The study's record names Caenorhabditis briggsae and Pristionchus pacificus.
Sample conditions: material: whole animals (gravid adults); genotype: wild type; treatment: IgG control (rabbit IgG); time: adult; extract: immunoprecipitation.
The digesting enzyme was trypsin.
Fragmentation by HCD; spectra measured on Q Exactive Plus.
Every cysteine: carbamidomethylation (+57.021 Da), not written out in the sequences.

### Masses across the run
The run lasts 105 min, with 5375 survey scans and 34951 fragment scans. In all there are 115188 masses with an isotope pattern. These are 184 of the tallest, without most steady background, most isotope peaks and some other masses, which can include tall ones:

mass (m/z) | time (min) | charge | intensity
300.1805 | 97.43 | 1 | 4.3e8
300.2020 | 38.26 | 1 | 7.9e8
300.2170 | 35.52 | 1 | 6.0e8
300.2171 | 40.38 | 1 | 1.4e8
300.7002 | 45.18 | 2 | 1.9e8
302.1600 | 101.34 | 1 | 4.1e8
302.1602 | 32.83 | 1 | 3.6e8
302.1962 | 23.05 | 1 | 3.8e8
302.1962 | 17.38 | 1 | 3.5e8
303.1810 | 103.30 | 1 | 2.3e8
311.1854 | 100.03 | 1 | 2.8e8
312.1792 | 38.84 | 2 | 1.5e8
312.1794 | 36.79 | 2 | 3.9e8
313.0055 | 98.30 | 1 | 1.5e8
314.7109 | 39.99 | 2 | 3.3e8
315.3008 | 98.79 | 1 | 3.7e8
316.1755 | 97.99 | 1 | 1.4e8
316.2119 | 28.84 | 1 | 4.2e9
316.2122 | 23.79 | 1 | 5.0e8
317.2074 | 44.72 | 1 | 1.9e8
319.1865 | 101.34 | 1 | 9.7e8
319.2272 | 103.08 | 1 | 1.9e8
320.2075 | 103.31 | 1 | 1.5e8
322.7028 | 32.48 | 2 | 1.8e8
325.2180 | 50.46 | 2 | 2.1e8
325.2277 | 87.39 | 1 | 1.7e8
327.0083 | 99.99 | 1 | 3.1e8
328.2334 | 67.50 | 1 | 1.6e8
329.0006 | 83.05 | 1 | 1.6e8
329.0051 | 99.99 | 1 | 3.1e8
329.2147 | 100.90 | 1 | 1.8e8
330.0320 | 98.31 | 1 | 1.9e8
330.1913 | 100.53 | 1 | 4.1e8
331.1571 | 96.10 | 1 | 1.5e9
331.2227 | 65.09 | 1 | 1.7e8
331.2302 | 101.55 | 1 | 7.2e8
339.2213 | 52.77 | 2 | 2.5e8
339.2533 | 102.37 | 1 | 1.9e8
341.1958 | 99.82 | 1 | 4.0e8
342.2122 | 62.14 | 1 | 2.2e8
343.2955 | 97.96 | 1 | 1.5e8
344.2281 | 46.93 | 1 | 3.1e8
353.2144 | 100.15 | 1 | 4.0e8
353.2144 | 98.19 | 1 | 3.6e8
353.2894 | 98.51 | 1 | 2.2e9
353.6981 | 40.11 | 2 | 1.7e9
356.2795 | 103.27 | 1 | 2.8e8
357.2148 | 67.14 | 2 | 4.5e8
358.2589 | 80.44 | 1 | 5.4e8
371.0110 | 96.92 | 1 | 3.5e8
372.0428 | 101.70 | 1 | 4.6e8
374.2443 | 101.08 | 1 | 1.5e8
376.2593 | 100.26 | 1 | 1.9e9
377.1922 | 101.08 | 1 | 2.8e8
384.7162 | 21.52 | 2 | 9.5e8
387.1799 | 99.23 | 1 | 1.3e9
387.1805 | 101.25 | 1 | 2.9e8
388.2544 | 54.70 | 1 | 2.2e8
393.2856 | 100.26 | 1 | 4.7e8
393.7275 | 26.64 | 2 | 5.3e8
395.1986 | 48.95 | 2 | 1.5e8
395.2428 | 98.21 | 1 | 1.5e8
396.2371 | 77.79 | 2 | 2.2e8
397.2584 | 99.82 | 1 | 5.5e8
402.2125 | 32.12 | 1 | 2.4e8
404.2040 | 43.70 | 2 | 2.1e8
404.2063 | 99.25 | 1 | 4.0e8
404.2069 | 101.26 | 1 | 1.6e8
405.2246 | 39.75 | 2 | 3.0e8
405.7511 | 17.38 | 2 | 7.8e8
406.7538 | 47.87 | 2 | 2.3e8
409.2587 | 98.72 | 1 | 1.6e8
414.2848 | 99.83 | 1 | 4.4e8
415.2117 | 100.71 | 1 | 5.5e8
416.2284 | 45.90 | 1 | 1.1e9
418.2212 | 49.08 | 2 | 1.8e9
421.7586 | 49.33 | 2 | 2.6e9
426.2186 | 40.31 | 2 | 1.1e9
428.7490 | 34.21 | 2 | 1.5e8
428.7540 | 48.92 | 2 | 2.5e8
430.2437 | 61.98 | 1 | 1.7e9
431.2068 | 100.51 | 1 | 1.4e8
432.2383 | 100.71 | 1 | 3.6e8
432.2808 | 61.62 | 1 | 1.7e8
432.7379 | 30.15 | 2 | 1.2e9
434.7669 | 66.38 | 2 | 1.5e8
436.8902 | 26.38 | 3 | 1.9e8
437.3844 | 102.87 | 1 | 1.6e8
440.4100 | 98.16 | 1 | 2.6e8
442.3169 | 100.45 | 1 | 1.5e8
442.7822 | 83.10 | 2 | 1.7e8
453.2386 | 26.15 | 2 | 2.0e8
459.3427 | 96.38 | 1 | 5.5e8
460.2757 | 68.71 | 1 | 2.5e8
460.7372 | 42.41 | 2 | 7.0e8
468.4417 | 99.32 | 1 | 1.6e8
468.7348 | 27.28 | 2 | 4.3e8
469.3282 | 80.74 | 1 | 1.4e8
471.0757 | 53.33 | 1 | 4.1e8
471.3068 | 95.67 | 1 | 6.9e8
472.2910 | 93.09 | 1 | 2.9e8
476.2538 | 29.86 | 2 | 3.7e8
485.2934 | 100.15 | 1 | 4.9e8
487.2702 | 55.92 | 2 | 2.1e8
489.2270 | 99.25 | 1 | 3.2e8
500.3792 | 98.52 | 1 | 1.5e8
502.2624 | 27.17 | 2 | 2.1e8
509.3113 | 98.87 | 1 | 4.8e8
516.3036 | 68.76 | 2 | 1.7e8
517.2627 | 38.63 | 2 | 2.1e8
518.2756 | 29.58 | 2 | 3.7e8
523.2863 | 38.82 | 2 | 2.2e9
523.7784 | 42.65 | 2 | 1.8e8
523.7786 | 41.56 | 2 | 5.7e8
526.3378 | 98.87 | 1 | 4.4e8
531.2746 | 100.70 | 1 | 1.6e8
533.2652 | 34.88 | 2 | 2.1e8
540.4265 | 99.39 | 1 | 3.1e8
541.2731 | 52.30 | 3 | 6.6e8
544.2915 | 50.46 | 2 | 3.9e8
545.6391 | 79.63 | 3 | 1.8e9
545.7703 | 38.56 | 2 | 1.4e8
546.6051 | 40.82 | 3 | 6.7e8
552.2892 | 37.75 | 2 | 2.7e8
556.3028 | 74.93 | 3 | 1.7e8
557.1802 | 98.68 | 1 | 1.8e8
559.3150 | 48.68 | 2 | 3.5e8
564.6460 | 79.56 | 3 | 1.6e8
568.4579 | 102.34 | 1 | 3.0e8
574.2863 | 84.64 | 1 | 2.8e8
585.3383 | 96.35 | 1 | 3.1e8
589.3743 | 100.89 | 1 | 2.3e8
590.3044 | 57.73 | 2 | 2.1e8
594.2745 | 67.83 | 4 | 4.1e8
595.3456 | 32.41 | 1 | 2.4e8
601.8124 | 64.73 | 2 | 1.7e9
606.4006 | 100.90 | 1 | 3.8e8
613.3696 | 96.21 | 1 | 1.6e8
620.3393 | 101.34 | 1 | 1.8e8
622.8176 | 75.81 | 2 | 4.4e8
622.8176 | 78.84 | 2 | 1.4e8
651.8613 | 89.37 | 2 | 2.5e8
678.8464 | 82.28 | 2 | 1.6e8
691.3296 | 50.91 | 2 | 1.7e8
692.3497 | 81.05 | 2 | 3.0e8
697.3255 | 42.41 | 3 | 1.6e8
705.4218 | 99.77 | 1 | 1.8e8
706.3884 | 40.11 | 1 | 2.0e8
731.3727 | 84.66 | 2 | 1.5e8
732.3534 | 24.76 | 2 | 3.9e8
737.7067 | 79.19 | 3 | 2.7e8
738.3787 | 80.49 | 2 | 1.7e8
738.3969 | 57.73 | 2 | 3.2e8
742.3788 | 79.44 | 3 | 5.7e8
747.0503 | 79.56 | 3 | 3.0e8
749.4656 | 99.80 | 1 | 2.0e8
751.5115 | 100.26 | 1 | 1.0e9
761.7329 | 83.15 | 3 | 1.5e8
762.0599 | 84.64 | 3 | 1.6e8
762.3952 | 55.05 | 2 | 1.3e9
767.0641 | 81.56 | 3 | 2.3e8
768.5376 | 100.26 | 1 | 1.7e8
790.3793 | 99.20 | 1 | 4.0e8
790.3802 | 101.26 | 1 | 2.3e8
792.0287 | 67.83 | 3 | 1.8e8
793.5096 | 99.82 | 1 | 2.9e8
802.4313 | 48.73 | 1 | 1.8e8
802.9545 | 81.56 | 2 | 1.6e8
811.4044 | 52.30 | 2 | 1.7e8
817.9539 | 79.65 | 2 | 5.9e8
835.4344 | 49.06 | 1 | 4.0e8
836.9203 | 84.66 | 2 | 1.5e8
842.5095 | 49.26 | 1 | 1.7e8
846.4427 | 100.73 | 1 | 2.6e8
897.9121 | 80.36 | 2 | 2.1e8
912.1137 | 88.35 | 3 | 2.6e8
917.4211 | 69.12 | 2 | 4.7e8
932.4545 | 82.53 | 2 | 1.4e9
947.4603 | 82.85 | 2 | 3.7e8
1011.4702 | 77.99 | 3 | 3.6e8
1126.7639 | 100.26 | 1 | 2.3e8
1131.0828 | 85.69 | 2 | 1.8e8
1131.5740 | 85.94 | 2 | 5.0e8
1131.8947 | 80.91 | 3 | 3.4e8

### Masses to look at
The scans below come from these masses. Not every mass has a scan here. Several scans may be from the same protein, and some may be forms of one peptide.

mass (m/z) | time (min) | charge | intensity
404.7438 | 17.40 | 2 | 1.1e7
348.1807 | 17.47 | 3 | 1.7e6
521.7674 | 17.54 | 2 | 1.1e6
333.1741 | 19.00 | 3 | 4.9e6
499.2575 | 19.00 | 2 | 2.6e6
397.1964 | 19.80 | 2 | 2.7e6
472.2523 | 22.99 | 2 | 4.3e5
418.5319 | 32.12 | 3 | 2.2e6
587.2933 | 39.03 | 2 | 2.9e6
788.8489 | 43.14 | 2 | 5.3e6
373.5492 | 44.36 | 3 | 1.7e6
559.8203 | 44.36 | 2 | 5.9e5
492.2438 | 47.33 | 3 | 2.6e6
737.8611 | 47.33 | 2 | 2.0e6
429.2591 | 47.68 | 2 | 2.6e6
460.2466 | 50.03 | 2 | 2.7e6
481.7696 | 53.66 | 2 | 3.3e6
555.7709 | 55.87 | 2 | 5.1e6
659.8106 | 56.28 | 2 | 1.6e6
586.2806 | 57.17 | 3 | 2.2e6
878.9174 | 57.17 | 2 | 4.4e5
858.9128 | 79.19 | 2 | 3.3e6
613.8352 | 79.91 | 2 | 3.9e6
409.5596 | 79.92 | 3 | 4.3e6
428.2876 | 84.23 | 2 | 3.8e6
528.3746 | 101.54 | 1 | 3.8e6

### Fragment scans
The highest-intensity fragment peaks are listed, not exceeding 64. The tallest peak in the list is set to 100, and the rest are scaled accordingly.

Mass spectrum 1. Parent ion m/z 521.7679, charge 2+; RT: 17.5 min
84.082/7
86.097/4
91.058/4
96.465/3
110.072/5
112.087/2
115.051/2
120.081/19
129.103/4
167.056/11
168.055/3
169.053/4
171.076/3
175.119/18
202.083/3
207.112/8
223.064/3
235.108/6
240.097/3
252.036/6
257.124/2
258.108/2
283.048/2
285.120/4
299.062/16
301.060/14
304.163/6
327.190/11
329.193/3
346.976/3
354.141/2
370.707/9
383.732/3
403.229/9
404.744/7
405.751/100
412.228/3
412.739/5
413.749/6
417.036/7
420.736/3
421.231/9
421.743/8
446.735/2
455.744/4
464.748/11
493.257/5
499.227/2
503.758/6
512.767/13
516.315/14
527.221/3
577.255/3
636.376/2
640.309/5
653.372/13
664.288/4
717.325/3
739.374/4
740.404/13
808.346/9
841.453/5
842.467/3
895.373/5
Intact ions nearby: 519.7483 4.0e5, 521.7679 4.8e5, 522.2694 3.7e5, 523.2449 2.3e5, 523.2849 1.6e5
Leading candidate: GGSTSHLVER, 99%
Source protein: Vab-10 (WBGene00097822, A0A2A6BT21, Pristionchus pacificus)
Peaks accounted for: immonium L/I 86.097, immonium H 110.072, immonium R-NH3 112.087, b2 115.051, y1 175.119, b3 202.083, b4-H2O 285.120, y2 304.163, y5 2+ 327.190, y6 2+ 370.707, y3 403.229, y7-H2O 2+ 412.228, y7 2+ 421.231, y8-H2O 2+ 455.744, y8 2+ 464.748, y9 2+ 493.257, a6 499.227, precursor-H2O 2+ 512.767, y4 516.315, b6 527.221, b7 640.309, y5 653.372, b8 739.374, y6 740.404, y7 841.453

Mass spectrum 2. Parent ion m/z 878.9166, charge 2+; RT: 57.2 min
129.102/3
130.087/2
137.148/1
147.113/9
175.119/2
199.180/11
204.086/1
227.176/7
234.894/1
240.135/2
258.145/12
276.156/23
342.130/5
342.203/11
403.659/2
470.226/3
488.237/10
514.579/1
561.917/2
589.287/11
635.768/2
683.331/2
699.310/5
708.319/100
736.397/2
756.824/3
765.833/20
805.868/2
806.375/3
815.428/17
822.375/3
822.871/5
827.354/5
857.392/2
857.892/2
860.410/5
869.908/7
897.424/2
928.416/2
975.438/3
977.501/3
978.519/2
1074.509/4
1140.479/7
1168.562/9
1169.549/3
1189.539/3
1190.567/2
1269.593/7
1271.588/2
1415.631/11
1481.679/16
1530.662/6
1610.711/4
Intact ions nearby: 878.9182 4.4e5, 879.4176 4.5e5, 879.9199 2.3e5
Leading candidate: LLDPEDVDRDTPDEK, 99%
Source protein: Vab-10 (WBGene00097822, A0A2A6BT21, Pristionchus pacificus)
Peaks accounted for: y1-H2O 129.102, y1-NH3 130.087, y1 147.113, a2 199.180, b2 227.176, y2-H2O 258.145, y2 276.156, int DPE 342.130, b3 342.203, y4-H2O 470.226, y4 488.237, y5 589.287, b6 683.331, y12-H2O 2+ 699.310, y12 2+ 708.319, y13-H2O 2+ 756.824, y13 2+ 765.833, b14 2+ 805.868, b14 2+ isotope 806.375, y14 2+ 822.375, y14 2+ isotope 822.871, y7 860.410, precursor-H2O 2+ 869.908, b8 897.424, y8 975.438, y9 1074.509, b10 1168.562, y10 1189.539, b11 1269.593, y12 1415.631, b13 1481.679, y13 1530.662, b14 1610.711

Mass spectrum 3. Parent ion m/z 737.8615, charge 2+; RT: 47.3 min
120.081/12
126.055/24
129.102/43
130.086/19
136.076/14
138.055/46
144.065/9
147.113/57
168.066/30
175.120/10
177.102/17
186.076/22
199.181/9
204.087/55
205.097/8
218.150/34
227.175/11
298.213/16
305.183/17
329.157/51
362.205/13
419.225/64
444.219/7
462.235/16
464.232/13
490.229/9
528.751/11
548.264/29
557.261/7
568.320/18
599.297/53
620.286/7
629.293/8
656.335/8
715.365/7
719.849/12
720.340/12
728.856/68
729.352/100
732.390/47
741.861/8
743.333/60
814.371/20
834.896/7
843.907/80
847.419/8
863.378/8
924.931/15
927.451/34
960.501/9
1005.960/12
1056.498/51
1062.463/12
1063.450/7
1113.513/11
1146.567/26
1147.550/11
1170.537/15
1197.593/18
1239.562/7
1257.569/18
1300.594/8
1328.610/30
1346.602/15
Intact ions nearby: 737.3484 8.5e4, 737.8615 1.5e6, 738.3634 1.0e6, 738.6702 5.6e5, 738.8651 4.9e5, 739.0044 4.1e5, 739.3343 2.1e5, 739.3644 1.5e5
Leading candidate: RGDGELDALEGGSAK, 99%
Source protein: Vab-10 (WBGene00097822, A0A2A6BT21, Pristionchus pacificus)
Peaks accounted for: y1-H2O 129.102, y1-NH3 130.086, y1 147.113, y2 218.150, y3 305.183, b3 329.157, y4 362.205, y5 419.225, b9 2+ 464.232, b10 2+ 528.751, y6 548.264, b11 2+ 557.261, b13-H2O 2+ 620.286, b13 2+ 629.293, y8-NH3 715.365, precursor-H2O 2+ 728.856, precursor-NH3 2+ 729.352, y8 732.390, b7 743.333, b8 814.371, y9 847.419, b9 927.451, y10 960.501, b10 1056.498, b11 1113.513, y12 1146.567, b12 1170.537, b13-H2O 1239.562, b13 1257.569, y14-H2O 1300.594, b14 1328.610

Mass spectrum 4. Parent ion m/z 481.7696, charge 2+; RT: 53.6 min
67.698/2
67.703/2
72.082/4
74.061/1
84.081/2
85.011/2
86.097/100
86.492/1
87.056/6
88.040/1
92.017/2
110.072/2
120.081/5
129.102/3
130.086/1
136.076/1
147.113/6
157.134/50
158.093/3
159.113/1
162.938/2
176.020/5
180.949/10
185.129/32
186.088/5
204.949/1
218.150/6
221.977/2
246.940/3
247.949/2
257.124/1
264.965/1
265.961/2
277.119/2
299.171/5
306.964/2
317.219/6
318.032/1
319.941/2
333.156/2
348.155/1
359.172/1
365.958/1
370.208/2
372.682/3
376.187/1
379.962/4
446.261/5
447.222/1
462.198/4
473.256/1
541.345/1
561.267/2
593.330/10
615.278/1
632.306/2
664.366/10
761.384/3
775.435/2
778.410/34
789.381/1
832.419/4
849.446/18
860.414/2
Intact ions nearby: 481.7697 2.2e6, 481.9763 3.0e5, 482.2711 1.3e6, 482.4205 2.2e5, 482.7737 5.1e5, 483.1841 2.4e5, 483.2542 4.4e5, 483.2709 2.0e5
Leading candidate: LANAFEVAK, 99%
Source protein: Vab-10 (WBGene00097822, A0A2A6BT21, Pristionchus pacificus)
Peaks accounted for: immonium V 72.082, immonium K-NH3 84.081, immonium L/I 86.097, immonium N 87.056, immonium F 120.081, y1-H2O 129.102, y1-NH3 130.086, y1 147.113, a2 157.134, int AN-CO 158.093, b2 185.129, int AN 186.088, y2 218.150, int ANA 257.124, int FE 277.119, b3 299.171, y3 317.219, int NAF 333.156, int AFE 348.155, b4 370.208, int FEV 376.187, y4 446.261, int AFEV 447.222, int NAFE 462.198, precursor-NH3 2+ 473.256, y5 593.330, y6 664.366, y7-NH3 761.384, y7 778.410, y8-NH3 832.419, y8 849.446

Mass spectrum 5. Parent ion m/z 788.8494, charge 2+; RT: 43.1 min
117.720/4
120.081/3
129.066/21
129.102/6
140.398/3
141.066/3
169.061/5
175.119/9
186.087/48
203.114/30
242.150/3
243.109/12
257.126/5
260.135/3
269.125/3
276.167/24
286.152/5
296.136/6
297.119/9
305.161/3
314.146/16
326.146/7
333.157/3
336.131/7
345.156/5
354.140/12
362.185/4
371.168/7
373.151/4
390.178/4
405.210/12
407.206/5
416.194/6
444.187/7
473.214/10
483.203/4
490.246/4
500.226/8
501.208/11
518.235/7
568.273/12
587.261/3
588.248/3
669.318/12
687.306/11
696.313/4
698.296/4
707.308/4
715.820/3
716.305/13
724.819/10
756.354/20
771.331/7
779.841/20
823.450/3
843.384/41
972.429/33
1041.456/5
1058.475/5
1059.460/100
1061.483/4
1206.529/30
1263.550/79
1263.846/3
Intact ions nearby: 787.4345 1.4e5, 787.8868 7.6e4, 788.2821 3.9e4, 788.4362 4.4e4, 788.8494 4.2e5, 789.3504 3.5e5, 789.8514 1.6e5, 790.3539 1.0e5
Leading candidate: GAGQGFSESSTYETR, 99%
Source protein: Vab-10 (WBGene00097822, A0A2A6BT21, Pristionchus pacificus)
Peaks accounted for: immonium F 120.081, b2 129.066, y1 175.119, b3 186.087, int GQG 243.109, int AGQ 257.126, y2 276.167, a4 286.152, b4-H2O 296.136, b4-NH3 297.119, b4 314.146, int QGF 333.157, b5-NH3 354.140, b5 371.168, int GQGF 390.178, y3 405.210, b6-H2O 500.226, b6-NH3 501.208, b6 518.235, y4 568.273, b7-H2O 587.261, b7-NH3 588.248, y5 669.318, y12-H2O 2+ 687.306, y12 2+ 696.313, y13-H2O 2+ 715.820, b8-H2O 716.305, y13 2+ 724.819, y6 756.354, precursor-H2O 2+ 779.841, y7 843.384, y8 972.429, y9-H2O 1041.456, y9 1059.460, y10 1206.529, y11 1263.550

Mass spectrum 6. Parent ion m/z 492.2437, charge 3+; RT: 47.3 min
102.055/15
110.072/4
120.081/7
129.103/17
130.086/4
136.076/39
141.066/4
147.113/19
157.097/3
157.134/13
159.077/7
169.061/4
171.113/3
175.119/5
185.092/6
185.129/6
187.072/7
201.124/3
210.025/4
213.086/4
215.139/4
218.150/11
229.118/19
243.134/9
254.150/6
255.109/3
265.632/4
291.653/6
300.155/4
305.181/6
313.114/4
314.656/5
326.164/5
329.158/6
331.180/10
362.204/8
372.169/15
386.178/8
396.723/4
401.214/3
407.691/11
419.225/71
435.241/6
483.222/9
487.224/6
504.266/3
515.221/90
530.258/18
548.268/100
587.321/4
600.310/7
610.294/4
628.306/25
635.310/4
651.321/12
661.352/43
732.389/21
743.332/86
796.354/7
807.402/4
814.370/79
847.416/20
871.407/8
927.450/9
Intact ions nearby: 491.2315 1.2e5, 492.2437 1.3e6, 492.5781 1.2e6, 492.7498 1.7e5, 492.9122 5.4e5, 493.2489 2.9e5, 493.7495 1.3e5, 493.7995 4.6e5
Same neutral mass as scan 3, at another charge and at about the same time. The peaks in common include that scan's y1, y2, y3, y4, y5, y6, y8 and y9.
Leading candidate: RGDGELDALEGGSAK, 99%
Source protein: Vab-10 (WBGene00097822, A0A2A6BT21, Pristionchus pacificus)
Peaks accounted for: immonium E 102.055, y1-H2O 129.103, y1-NH3 130.086, int SA-H2O 141.066, y1 147.113, int AL-CO 157.134, int SA 159.077, int GE-H2O 169.061, int AL 185.129, int GE 187.072, y2-NH3 201.124, int EL-CO 215.139, y2 218.150, int LD 229.118, int EL 243.134, y6-H2O 2+ 265.632, int GEL 300.155, y3 305.181, b6 2+ 314.656, b3 329.158, y7 2+ 331.180, y4 362.204, b7 2+ 372.169, b4 386.178, y5-H2O 401.214, b8 2+ 407.691, y5 419.225, a5 487.224, b5 515.221, y6-H2O 530.258, y6 548.268, a6 600.310, b6-H2O 610.294, b6 628.306, y7 661.352, y8 732.389, b7 743.332, b8-H2O 796.354, b8 814.370, y9 847.416, b9 927.450

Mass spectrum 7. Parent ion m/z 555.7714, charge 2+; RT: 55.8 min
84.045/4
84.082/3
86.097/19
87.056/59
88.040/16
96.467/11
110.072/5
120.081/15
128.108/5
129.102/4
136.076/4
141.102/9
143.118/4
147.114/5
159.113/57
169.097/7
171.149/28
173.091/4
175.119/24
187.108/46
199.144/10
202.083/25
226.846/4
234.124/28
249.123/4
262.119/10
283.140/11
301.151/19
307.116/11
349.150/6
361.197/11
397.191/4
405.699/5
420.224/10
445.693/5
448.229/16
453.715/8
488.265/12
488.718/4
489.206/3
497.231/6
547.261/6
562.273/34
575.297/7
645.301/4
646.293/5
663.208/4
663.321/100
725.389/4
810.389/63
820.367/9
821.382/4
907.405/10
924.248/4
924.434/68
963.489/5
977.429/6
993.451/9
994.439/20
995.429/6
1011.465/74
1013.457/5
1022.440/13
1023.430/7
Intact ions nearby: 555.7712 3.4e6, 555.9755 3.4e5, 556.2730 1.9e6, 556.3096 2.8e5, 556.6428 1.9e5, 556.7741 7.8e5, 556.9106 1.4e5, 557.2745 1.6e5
Leading candidate: VSNFTNSWR, 99%
Source protein: Vab-10 (WBGene00097822, A0A2A6BT21, Pristionchus pacificus)
Peaks accounted for: immonium N 87.056, immonium F 120.081, a2 159.113, b2-H2O 169.097, y1 175.119, b2 187.108, int SN 202.083, int NF-CO 234.124, int FT 249.123, int NF 262.119, b3-H2O 283.140, b3 301.151, int SNF 349.150, y2 361.197, y6 2+ 405.699, y3 448.229, y7-H2O 2+ 453.715, int TNSW 489.206, y8-H2O 2+ 497.231, precursor-NH3 2+ 547.261, y4 562.273, b6-H2O 645.301, y6 810.389, y7-NH3 907.405, y7 924.434, y8-H2O 993.451, y8-NH3 994.439, y8 1011.465

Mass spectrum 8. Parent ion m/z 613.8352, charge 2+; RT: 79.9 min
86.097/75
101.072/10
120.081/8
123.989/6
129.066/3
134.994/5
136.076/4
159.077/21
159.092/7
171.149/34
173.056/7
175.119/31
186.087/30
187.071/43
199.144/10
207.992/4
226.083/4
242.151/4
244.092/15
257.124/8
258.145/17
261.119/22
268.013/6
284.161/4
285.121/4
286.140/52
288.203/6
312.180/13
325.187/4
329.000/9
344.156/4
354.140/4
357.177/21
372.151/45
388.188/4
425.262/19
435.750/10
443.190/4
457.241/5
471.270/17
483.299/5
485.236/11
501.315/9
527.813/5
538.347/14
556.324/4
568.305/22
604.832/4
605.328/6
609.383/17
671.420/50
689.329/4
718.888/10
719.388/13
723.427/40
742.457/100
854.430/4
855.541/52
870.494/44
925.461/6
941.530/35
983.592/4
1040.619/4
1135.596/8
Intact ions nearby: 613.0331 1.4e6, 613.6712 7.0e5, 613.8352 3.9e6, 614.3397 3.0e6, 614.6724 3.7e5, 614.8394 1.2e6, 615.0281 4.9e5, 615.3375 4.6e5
Leading candidate: DGLAFNAILHR, 99%
Source protein: Vab-10 (WBGene00097822, A0A2A6BT21, Pristionchus pacificus)
Peaks accounted for: immonium L/I 86.097, immonium F 120.081, b2 173.056, y1 175.119, int NA 186.087, int GLA 242.151, a3 258.145, b3 286.140, y2 312.180, b4 357.177, y3 425.262, y7 2+ 435.750, y8 2+ 471.270, y9 2+ 527.813, y4 538.347, y10 2+ 556.324, precursor-H2O 2+ 604.832, precursor-NH3 2+ 605.328, y5 609.383, b7 689.329, y6 723.427, y7 870.494, y8 941.530

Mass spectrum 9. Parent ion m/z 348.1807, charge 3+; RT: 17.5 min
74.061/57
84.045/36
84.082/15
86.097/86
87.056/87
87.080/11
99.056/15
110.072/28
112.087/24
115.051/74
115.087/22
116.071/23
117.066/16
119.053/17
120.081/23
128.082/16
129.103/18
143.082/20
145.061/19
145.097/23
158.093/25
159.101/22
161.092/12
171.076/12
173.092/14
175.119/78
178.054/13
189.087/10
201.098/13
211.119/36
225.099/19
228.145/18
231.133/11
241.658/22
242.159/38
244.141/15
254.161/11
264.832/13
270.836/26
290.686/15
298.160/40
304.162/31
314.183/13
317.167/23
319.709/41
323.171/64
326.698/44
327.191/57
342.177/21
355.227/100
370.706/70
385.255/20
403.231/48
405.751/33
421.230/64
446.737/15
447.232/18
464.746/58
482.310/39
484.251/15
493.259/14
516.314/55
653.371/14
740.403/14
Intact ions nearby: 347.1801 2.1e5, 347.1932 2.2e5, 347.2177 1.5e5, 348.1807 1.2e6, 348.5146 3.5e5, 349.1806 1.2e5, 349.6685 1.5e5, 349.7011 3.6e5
Same neutral mass as scan 1, in a different charge state and at about the same time. Shared peaks include scan 1's y4, y5, y5 2+, y6, y6 2+, y7 2+, y8 2+ and y9 2+.
Leading candidate: GGSTSHLVER, 99%
Source protein: Vab-10 (WBGene00097822, A0A2A6BT21, Pristionchus pacificus)
Peaks accounted for: immonium T 74.061, immonium E-H2O 84.045, immonium L/I 86.097, a2 87.056, immonium H 110.072, immonium R-NH3 112.087, b2 115.051, int GS-CO 117.066, int GS 145.061, y1-NH3 158.093, int ST-CO 161.092, int ST-H2O 171.076, y1 175.119, int ST 189.087, int SH 225.099, y2 304.162, y5 2+ 327.191, precursor-H2O 3+ 342.177, y6 2+ 370.706, y3 403.231, y7 2+ 421.230, y8 2+ 464.746, y9-H2O 2+ 484.251, y9 2+ 493.259, y4 516.314, y5 653.371, y6 740.403

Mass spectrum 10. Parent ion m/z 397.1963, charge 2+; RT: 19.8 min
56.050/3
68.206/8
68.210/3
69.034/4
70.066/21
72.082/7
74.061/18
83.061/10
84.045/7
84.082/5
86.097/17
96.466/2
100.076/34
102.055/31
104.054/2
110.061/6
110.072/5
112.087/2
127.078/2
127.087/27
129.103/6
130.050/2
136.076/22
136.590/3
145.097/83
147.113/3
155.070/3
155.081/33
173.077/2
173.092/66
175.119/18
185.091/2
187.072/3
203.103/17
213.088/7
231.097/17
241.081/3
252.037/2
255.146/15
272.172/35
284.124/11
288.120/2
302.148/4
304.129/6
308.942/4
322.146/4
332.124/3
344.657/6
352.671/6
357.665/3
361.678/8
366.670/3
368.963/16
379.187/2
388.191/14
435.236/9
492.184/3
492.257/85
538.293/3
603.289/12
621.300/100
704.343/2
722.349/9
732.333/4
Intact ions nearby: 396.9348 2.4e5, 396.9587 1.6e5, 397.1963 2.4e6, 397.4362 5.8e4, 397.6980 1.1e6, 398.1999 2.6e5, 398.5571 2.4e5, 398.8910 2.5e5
Leading candidate: ATEGYPR, 95%
Source protein: Vab-10 (WBGene00097822, A0A2A6BT21, Pristionchus pacificus)
Peaks accounted for: immonium P 70.066, immonium T 74.061, immonium E-H2O 84.045, immonium E 102.055, immonium R-NH3 112.087, immonium Y 136.076, a2 145.097, b2-H2O 155.081, b2 173.092, y1 175.119, int EG 187.072, int TE-CO 203.103, int TE-H2O 213.088, int TE 231.097, y2-NH3 255.146, y2 272.172, b3-H2O 284.124, int TEG 288.120, y5-H2O 2+ 302.148, y6-H2O 2+ 352.671, y6 2+ 361.678, precursor-H2O 2+ 388.191, y3 435.236, y4 492.257, y5-H2O 603.289, y5 621.300, y6-H2O 704.343, y6 722.349

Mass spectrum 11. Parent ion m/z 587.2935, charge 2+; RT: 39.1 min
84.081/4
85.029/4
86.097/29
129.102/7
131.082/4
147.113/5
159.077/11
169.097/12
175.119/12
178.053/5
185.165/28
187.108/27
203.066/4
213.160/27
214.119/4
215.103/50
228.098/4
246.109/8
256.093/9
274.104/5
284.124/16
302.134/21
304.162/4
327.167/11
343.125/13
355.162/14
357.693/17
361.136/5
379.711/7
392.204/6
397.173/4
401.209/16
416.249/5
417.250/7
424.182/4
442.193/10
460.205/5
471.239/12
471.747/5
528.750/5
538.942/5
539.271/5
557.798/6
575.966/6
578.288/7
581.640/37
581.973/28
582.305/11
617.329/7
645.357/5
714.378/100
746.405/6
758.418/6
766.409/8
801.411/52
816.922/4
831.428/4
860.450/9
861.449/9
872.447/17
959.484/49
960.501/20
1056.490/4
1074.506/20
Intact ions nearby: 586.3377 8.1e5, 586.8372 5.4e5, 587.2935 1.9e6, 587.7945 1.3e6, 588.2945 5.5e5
Leading candidate: VDSASPAEIER, 99%
Source protein: Vab-10 (WBGene00097822, A0A2A6BT21, Pristionchus pacificus)
Peaks accounted for: immonium L/I 86.097, int SA-CO 131.082, int SA 159.077, int PA 169.097, y1 175.119, a2 187.108, int DS 203.066, b2 215.103, int SAS-H2O 228.098, int SAS 246.109, int DSA-H2O 256.093, int DSA 274.104, b3-H2O 284.124, b3 302.134, y2 304.162, int ASPA 327.167, b4-H2O 355.162, y6 2+ 357.693, int DSAS 361.136, y7-H2O 2+ 392.204, y7 2+ 401.209, y3 417.250, b5-H2O 442.193, b5 460.205, y9-H2O 2+ 471.239, y10-H2O 2+ 528.750, precursor-H2O 2+ 578.288, y5 617.329, y6 714.378, y7 801.411, y8 872.447, y9 959.484, y10-H2O 1056.490, y10 1074.506
Probable second peptide in the scan: VIVNTGTAPTAK, 2+, precursor 586.34. Ions: y1 147.113, b2 213.160, y4 416.249, y7 645.357, y8 746.405, y9 860.450

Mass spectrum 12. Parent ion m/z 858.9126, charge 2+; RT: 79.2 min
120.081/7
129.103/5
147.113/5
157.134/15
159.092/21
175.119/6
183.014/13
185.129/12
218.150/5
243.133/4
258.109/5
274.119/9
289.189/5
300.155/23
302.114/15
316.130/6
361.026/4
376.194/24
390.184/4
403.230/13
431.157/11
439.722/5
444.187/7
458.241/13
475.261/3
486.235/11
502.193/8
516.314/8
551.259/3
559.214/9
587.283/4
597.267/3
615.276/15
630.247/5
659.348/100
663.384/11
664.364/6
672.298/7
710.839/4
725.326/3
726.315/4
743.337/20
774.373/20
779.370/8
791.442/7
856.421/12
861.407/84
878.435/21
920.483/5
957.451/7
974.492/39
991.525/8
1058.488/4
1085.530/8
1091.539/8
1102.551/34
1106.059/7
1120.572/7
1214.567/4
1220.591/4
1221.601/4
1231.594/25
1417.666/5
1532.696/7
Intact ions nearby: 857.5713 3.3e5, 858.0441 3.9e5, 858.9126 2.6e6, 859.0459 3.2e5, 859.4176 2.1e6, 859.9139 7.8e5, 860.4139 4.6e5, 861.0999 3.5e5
Leading candidate: AIDWEQISDPSVSNR, 99%
Source protein: Vab-10 (WBGene00097822, A0A2A6BT21, Pristionchus pacificus)
Peaks accounted for: a2 157.134, immonium W 159.092, y1 175.119, b2 185.129, int EQ 258.109, int DW-CO 274.119, b3 300.155, int DW 302.114, int WE 316.130, y3 376.194, int DWE 431.157, int WEQ 444.187, y4-NH3 458.241, y4 475.261, b4 486.235, int DWEQ 559.214, a5 587.283, b5-H2O 597.267, b5 615.276, y6 659.348, b6-H2O 725.326, b6-NH3 726.315, b6 743.337, y7 774.373, b7 856.421, y8 861.407, y9 974.492, b9 1058.488, y10-NH3 1085.530, y10 1102.551, y11-NH3 1214.567, y11 1231.594, y12 1417.666, y13 1532.696

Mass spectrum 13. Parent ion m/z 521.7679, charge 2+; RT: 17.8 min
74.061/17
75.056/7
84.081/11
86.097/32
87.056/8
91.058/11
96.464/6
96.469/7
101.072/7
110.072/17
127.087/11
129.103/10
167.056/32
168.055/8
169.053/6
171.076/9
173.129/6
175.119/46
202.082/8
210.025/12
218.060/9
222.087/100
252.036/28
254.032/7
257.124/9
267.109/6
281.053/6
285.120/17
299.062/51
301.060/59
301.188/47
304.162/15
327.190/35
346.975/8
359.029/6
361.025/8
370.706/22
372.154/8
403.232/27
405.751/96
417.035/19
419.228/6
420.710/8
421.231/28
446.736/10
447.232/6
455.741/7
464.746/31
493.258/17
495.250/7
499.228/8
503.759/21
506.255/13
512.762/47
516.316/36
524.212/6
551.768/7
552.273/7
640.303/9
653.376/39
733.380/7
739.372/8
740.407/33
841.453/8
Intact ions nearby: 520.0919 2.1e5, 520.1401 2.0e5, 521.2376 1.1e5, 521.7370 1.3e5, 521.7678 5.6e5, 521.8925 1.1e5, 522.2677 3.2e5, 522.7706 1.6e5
The same precursor as scan 1 and at about the same time. The peaks in common include scan 1's y5, y5 2+, y6, y6 2+, y7, y7 2+, y8 2+ and y9 2+.
Leading candidate: GGSTSHLVER, 99%
Source protein: Vab-10 (WBGene00097822, A0A2A6BT21, Pristionchus pacificus)
Peaks accounted for: immonium T 74.061, immonium L/I 86.097, a2 87.056, immonium H 110.072, y1 175.119, b3 202.082, b4-H2O 285.120, y2 304.162, y5 2+ 327.190, y6 2+ 370.706, b5-H2O 372.154, y3 403.232, y7 2+ 421.231, y8-H2O 2+ 455.741, y8 2+ 464.746, y9 2+ 493.258, precursor-H2O 2+ 512.762, y4 516.316, b7 640.303, y5 653.376, b8 739.372, y6 740.407, y7 841.453

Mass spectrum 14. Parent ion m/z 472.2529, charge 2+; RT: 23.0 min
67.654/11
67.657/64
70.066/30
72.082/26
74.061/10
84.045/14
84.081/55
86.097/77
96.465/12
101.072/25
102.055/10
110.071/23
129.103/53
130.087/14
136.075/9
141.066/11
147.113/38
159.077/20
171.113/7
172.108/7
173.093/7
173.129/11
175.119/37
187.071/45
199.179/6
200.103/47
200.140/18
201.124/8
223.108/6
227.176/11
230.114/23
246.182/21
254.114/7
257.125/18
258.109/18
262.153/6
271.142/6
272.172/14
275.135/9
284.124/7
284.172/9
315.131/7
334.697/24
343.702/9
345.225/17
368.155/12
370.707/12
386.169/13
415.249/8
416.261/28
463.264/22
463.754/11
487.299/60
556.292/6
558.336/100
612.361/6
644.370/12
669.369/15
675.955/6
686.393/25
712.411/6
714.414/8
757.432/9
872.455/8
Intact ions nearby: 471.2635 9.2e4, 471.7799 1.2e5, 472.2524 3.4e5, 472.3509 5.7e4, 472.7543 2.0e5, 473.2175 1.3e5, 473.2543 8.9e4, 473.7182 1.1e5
Leading candidate: ADAQAAAAVR, 99%
Source protein: Vab-10 (WBGene00097822, A0A2A6BT21, Pristionchus pacificus)
Peaks accounted for: immonium V 72.082, immonium Q-NH3 84.045, immonium Q 101.072, a2 159.077, y1 175.119, b2 187.071, a3 230.114, b3 258.109, int AQA 271.142, int DAQ 315.131, y7 2+ 343.702, y3 345.225, b4-H2O 368.155, y8-NH3 2+ 370.707, b4 386.169, y4 416.261, y5 487.299, y6 558.336, y7-NH3 669.369, y7 686.393, y8 757.432, y9 872.455

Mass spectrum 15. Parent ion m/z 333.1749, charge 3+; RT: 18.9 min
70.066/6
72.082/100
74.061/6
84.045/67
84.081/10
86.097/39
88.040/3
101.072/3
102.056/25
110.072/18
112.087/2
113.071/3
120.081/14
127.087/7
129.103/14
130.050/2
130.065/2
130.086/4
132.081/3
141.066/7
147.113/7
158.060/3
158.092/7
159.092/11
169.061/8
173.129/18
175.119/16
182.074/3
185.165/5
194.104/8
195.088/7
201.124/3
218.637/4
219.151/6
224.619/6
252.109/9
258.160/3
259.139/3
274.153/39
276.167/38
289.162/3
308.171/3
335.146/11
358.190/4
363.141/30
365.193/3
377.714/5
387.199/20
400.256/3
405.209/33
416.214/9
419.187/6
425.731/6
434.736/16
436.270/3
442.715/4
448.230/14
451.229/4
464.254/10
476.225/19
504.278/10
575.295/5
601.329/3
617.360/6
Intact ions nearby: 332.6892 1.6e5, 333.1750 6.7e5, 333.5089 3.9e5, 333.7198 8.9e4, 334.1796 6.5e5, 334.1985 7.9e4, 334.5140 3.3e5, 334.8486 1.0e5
Leading candidate: EGGHLVETR, 99%
Source protein: Vab-10 (WBGene00097822, A0A2A6BT21, Pristionchus pacificus)
Peaks accounted for: immonium V 72.082, immonium T 74.061, immonium E-H2O 84.045, immonium L/I 86.097, a1 102.056, immonium H 110.072, immonium R-NH3 112.087, y1-NH3 158.092, b2-H2O 169.061, y1 175.119, b4-H2O 2+ 182.074, y3-H2O 2+ 194.104, int GH 195.088, int GGH 252.109, y2-NH3 259.139, y2 276.167, int GHL 308.171, b4-H2O 363.141, int GGHL 365.193, y6 2+ 377.714, y3-H2O 387.199, y3 405.209, y8-H2O 2+ 425.731, y8 2+ 434.736, b5-H2O 476.225, y4 504.278, b6-H2O 575.295, y5 617.360

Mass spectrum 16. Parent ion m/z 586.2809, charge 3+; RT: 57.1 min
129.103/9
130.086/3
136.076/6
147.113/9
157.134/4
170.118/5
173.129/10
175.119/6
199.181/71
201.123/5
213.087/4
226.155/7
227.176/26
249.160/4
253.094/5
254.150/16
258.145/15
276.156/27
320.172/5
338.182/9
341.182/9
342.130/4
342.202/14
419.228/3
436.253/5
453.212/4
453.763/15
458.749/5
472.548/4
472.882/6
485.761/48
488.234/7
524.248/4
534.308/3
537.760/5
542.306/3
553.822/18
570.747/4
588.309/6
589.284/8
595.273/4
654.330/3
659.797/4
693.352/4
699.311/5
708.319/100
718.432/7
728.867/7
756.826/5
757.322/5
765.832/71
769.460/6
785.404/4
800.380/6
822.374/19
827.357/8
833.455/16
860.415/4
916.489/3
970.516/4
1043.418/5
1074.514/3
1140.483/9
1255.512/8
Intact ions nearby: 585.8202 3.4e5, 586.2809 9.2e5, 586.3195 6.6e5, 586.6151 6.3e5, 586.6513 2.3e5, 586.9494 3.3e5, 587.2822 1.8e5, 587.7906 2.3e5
The same neutral mass as scan 2, at another charge and at about the same time. Shared peaks include scan 2's y2, y4, y5, y7, y9, y12 2+, y13 2+ and y14 2+.
Leading candidate: LLDPEDVDRDTPDEK, 99%
Source protein: Vab-10 (WBGene00097822, A0A2A6BT21, Pristionchus pacificus)
Peaks accounted for: y1-H2O 129.103, y1-NH3 130.086, y1 147.113, a2 199.181, int DP 213.087, b2 227.176, y2-H2O 258.145, y2 276.156, int DPE 342.130, b3 342.202, y12 3+ 472.548, y12 3+ isotope 472.882, y4 488.234, y9 2+ 537.760, y5 589.284, y10 2+ 595.273, y11 2+ 659.797, y12-H2O 2+ 699.311, y12 2+ 708.319, y13-H2O 2+ 756.826, y13-NH3 2+ 757.322, y13 2+ 765.832, y14 2+ 822.374, y7 860.415, y9 1074.514

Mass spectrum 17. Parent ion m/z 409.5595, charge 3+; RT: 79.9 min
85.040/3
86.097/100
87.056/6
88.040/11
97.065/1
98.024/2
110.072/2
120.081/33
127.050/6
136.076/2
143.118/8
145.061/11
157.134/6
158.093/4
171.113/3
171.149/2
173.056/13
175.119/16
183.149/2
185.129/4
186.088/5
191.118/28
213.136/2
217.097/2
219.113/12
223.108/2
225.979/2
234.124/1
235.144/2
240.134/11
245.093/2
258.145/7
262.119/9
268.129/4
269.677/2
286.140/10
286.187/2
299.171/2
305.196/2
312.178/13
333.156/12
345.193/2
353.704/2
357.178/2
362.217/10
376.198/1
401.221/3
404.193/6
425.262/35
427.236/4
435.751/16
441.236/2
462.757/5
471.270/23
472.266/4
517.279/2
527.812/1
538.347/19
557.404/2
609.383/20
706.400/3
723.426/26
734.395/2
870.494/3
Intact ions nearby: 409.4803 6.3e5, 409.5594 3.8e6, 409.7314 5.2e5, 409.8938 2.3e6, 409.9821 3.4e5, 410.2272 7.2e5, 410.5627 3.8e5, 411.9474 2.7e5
Same neutral mass as scan 8, in a different charge state and at about the same time. Shared peaks include scan 8's y3, y4, y5, y6, y7, y7 2+, y8 2+ and y9 2+.
Leading candidate: DGLAFNAILHR, 99%
Source protein: Vab-10 (WBGene00097822, A0A2A6BT21, Pristionchus pacificus)
Peaks accounted for: immonium L/I 86.097, immonium N 87.056, a1 88.040, immonium H 110.072, immonium F 120.081, int GL-CO 143.118, a2 145.061, int LA-CO 157.134, y1-NH3 158.093, int GL 171.113, b2 173.056, y1 175.119, int LA 185.129, int NA 186.088, int AF-CO 191.118, y3 2+ 213.136, int AF 219.113, int FN-CO 234.124, a3 258.145, int FN 262.119, b3-H2O 268.129, y4 2+ 269.677, b3 286.140, int NAI 299.171, y5 2+ 305.196, y2 312.178, int AFN 333.156, y6-NH3 2+ 353.704, b4 357.178, y6 2+ 362.217, int AFNA 404.193, y3 425.262, y7-NH3 2+ 427.236, y7 2+ 435.751, y8-NH3 2+ 462.757, y8 2+ 471.270, y9 2+ 527.812, y4 538.347, y5 609.383, y6-NH3 706.400, y6 723.426, y7 870.494

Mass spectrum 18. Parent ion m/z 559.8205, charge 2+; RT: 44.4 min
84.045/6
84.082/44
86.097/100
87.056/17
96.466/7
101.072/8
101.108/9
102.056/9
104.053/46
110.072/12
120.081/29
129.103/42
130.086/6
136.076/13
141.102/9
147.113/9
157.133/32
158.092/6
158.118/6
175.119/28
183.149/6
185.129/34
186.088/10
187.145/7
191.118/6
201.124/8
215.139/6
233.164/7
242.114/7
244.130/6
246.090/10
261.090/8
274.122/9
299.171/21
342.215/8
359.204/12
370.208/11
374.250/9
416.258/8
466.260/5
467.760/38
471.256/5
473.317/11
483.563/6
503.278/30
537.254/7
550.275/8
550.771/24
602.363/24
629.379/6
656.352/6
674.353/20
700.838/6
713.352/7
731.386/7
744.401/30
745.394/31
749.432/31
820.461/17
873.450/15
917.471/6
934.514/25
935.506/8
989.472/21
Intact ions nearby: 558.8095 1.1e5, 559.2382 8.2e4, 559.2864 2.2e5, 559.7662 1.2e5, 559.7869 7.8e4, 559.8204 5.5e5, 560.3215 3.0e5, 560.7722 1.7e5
Compared with scan 4, the neutral mass is about 156.10 Da heavier. Shared peaks include scan 4's b2, b3 and b4. Shifted by that mass: that scan's y2 to 374.250 (y3 here), y3 to 473.317 (y4 here), y4 to 602.363 (y5 here), y5 to 749.432 (y6 here), y6 to 820.461 (y7 here).
Leading candidate: LANAFEVAKR, 99%
Source protein: Vab-10 (WBGene00097822, A0A2A6BT21, Pristionchus pacificus)
Peaks accounted for: immonium E-H2O 84.045, immonium K-NH3 84.082, immonium L/I 86.097, immonium N 87.056, immonium K 101.108, immonium E 102.056, immonium F 120.081, a2 157.133, y1-NH3 158.092, y1 175.119, b2 185.129, int AN 186.088, b3 299.171, a4 342.215, b4 370.208, y3 374.250, y8 2+ 467.760, y4 473.317, y9 2+ 503.278, y5 602.363, b7 745.394, y6 749.432, y7 820.461, y8-NH3 917.471, y8 934.514

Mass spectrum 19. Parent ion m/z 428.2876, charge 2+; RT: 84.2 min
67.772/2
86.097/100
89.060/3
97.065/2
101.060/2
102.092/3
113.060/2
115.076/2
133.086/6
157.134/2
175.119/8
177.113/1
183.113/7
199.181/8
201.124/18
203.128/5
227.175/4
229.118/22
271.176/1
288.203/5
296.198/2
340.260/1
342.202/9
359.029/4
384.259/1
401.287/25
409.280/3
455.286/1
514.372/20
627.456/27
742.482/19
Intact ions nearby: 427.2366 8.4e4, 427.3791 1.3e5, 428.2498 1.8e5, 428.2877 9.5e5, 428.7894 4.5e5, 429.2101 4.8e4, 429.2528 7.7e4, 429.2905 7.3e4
Leading candidate: LDLILIR, 95%
Source protein: Vab-10 (WBGene00097822, A0A2A6BT21, Pristionchus pacificus)
Peaks accounted for: immonium L/I 86.097, y1 175.119, int LI-CO 199.181, a2 201.124, int LI 227.175, b2 229.118, y2-NH3 271.176, y2 288.203, int LIL 340.260, b3 342.202, y3-NH3 384.259, y3 401.287, b4 455.286, y4 514.372, y5 627.456, y6 742.482

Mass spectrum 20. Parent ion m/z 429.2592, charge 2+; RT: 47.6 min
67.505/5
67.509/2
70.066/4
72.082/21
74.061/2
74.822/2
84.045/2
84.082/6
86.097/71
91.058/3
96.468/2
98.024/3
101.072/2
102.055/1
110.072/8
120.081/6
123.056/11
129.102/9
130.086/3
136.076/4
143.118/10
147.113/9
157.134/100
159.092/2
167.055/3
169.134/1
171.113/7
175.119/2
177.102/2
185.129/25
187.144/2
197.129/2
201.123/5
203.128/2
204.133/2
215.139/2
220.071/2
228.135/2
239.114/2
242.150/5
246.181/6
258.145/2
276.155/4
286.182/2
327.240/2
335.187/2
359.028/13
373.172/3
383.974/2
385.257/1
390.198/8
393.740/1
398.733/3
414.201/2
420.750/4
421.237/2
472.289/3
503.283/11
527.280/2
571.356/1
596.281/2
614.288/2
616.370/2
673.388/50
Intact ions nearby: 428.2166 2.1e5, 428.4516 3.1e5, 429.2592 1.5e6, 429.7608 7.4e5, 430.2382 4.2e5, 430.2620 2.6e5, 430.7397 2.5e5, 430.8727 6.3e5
Leading candidate: AIGIINEK, 99%
Source protein: Vab-10 (WBGene00097822, A0A2A6BT21, Pristionchus pacificus)
Peaks accounted for: immonium E-H2O 84.045, immonium K-NH3 84.082, immonium L/I 86.097, immonium E 102.055, y1-H2O 129.102, y1-NH3 130.086, int IG-CO 143.118, y1 147.113, a2 157.134, int IG 171.113, b2 185.129, int IN 228.135, b3 242.150, y2-H2O 258.145, y2 276.155, y3-NH3 373.172, y3 390.198, y7 2+ 393.740, precursor-NH3 2+ 420.750, y4 503.283, y5 616.370, y6 673.388

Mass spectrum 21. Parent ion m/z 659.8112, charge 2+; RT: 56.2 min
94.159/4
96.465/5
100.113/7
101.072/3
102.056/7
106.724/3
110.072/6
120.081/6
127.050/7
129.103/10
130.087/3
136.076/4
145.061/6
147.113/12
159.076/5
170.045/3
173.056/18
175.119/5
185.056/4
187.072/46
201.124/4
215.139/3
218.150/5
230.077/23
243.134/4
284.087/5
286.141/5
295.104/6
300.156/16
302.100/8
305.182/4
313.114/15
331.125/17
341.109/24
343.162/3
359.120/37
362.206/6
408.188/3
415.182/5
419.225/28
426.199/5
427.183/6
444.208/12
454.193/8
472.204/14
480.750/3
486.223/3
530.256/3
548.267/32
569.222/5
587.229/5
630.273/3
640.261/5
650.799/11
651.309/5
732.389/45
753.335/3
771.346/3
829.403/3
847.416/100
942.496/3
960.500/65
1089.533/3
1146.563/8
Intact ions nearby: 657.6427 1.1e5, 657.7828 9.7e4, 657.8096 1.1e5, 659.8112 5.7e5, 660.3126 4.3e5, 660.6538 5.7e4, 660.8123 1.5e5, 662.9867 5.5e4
Against scan 3, the neutral mass is about 156.10 Da lighter. Recurring here: that scan's y3, y4, y5, y6, y8, y9, y10 and y12. Moved by the same mass: scan 3's b3 to 173.056 (b2 here), b7 to 587.229 (b6 here), b9 to 771.346 (b8 here).
Leading candidate: GDGELDALEGGSAK, 99%
Source protein: Vab-10 (WBGene00097822, A0A2A6BT21, Pristionchus pacificus)
Peaks accounted for: immonium E 102.056, y1-H2O 129.103, y1-NH3 130.087, a2 145.061, y1 147.113, int SA 159.076, b2 173.056, int GE 187.072, y2-NH3 201.124, int EL-CO 215.139, y2 218.150, b3 230.077, int EL 243.134, int DGE-H2O 284.087, int GEL 300.156, int DGE 302.100, y3 305.182, a4 331.125, b4-H2O 341.109, b4 359.120, y4 362.206, int DGEL 415.182, y5 419.225, a5 444.208, b5-H2O 454.193, b5 472.204, y10 2+ 480.750, y6-H2O 530.256, y6 548.267, b6-H2O 569.222, b6 587.229, b7-H2O 640.261, precursor-H2O 2+ 650.799, y8 732.389, b8-H2O 753.335, b8 771.346, y9-H2O 829.403, y9 847.416, y10-H2O 942.496, y10 960.500, y11 1089.533, y12 1146.563

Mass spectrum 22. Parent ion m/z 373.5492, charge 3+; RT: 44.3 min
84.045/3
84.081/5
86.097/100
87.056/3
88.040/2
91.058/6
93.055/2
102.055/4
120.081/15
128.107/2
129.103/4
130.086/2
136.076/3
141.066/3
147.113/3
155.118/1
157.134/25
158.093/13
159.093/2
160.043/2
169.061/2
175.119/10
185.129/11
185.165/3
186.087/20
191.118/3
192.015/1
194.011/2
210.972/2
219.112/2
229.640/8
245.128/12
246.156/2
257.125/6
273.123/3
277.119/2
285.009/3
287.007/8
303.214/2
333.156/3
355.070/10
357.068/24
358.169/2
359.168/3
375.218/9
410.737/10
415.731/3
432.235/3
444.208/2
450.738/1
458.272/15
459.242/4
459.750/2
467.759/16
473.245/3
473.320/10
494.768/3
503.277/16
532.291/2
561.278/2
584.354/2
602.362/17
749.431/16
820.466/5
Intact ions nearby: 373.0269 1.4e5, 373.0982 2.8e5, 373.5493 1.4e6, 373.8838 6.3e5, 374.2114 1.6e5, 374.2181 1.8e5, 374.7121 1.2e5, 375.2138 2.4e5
The same neutral mass as scan 18, at another charge and at about the same time. Shared peaks include that scan's b2, y1, y4, y5, y6, y7, y8 2+ and y9 2+.
Leading candidate: LANAFEVAKR, 99%
Source protein: Vab-10 (WBGene00097822, A0A2A6BT21, Pristionchus pacificus)
Peaks accounted for: immonium E-H2O 84.045, immonium K-NH3 84.081, immonium L/I 86.097, immonium N 87.056, immonium E 102.055, immonium F 120.081, a2 157.134, y1-NH3 158.093, y1 175.119, b2 185.129, int AN 186.087, int AF-CO 191.118, int AF 219.112, int ANA 257.125, int FE 277.119, y2 303.214, int NAF 333.156, y6 2+ 375.218, y7 2+ 410.737, y8-NH3 2+ 459.242, y8 2+ 467.759, y4 473.320, y9-NH3 2+ 494.768, y9 2+ 503.277, y5-H2O 584.354, y5 602.362, y6 749.431, y7 820.466

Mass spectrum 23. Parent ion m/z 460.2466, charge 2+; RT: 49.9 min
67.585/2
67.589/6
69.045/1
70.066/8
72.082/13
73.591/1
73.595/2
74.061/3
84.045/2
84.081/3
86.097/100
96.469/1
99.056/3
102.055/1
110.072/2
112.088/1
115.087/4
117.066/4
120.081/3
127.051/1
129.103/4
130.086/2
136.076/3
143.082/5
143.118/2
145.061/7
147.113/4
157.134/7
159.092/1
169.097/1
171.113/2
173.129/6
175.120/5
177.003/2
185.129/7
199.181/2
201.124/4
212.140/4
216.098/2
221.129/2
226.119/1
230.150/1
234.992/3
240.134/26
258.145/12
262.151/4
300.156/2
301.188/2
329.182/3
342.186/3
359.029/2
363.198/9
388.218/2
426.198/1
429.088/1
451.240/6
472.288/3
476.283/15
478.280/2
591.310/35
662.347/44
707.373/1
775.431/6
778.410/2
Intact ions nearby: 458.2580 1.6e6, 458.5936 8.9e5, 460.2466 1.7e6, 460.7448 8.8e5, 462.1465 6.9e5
Leading candidate: GSLADLTSR, 99%
Source protein: Vab-10 (WBGene00097822, A0A2A6BT21, Pristionchus pacificus)
Peaks accounted for: immonium T 74.061, immonium L/I 86.097, immonium R-NH3 112.088, a2 117.066, b2-H2O 127.051, b2 145.061, int LA-CO 157.134, int SL-CO 173.129, y1 175.120, int LA 185.129, int SL 201.124, a3 230.150, b3-H2O 240.134, b3 258.145, y2 262.151, int LAD 300.156, a4 301.188, b4 329.182, y3 363.198, y7 2+ 388.218, b5-H2O 426.198, precursor-H2O 2+ 451.240, y4 476.283, y5 591.310, y6 662.347, y7 775.431

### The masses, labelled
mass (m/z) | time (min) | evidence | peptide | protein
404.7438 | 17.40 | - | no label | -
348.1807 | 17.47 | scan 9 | GGSTSHLVER | Vab-10 (A0A2A6BT21)
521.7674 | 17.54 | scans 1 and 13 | GGSTSHLVER | Vab-10 (A0A2A6BT21)
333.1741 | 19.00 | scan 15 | EGGHLVETR | Vab-10 (A0A2A6BT21)
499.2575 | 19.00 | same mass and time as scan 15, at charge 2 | EGGHLVETR | Vab-10 (A0A2A6BT21)
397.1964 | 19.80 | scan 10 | ATEGYPR | Vab-10 (A0A2A6BT21)
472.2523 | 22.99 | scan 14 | ADAQAAAAVR | Vab-10 (A0A2A6BT21)
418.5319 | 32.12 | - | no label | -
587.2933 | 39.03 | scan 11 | VDSASPAEIER | Vab-10 (A0A2A6BT21)
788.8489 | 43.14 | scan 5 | GAGQGFSESSTYETR | Vab-10 (A0A2A6BT21)
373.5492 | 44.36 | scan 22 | LANAFEVAKR | Vab-10 (A0A2A6BT21)
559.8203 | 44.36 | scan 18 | LANAFEVAKR | Vab-10 (A0A2A6BT21)
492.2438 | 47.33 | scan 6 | RGDGELDALEGGSAK | Vab-10 (A0A2A6BT21)
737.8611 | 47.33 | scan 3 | RGDGELDALEGGSAK | Vab-10 (A0A2A6BT21)
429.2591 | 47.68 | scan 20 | AIGIINEK | Vab-10 (A0A2A6BT21)
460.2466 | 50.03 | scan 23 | GSLADLTSR | Vab-10 (A0A2A6BT21)
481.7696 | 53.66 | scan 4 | LANAFEVAK | Vab-10 (A0A2A6BT21)
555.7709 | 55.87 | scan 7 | VSNFTNSWR | Vab-10 (A0A2A6BT21)
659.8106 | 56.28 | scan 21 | GDGELDALEGGSAK | Vab-10 (A0A2A6BT21)
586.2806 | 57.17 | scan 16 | LLDPEDVDRDTPDEK | Vab-10 (A0A2A6BT21)
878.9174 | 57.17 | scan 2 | LLDPEDVDRDTPDEK | Vab-10 (A0A2A6BT21)
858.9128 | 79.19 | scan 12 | AIDWEQISDPSVSNR | Vab-10 (A0A2A6BT21)
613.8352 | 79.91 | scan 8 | DGLAFNAILHR | Vab-10 (A0A2A6BT21)
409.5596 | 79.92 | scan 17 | DGLAFNAILHR | Vab-10 (A0A2A6BT21)
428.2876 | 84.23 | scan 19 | LDLILIR | Vab-10 (A0A2A6BT21)
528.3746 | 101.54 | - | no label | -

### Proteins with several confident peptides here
- Scans 1, 2, 3, 4, 5, 6, 7, 8, 9, 10, 11, 12, 13, 14, 15, 16, 17, 18, 19, 20, 21, 22 and 23: 17 peptides of Vab-10 (WBGene00097822, A0A2A6BT21, Pristionchus pacificus). These scans cover residues 503-512, 804-837, 864-878, 888-894, 897-916, 921-935, 938-947, 954-968, 1102-1110, 1114-1128 and 1136-1146 of its 7585 residues.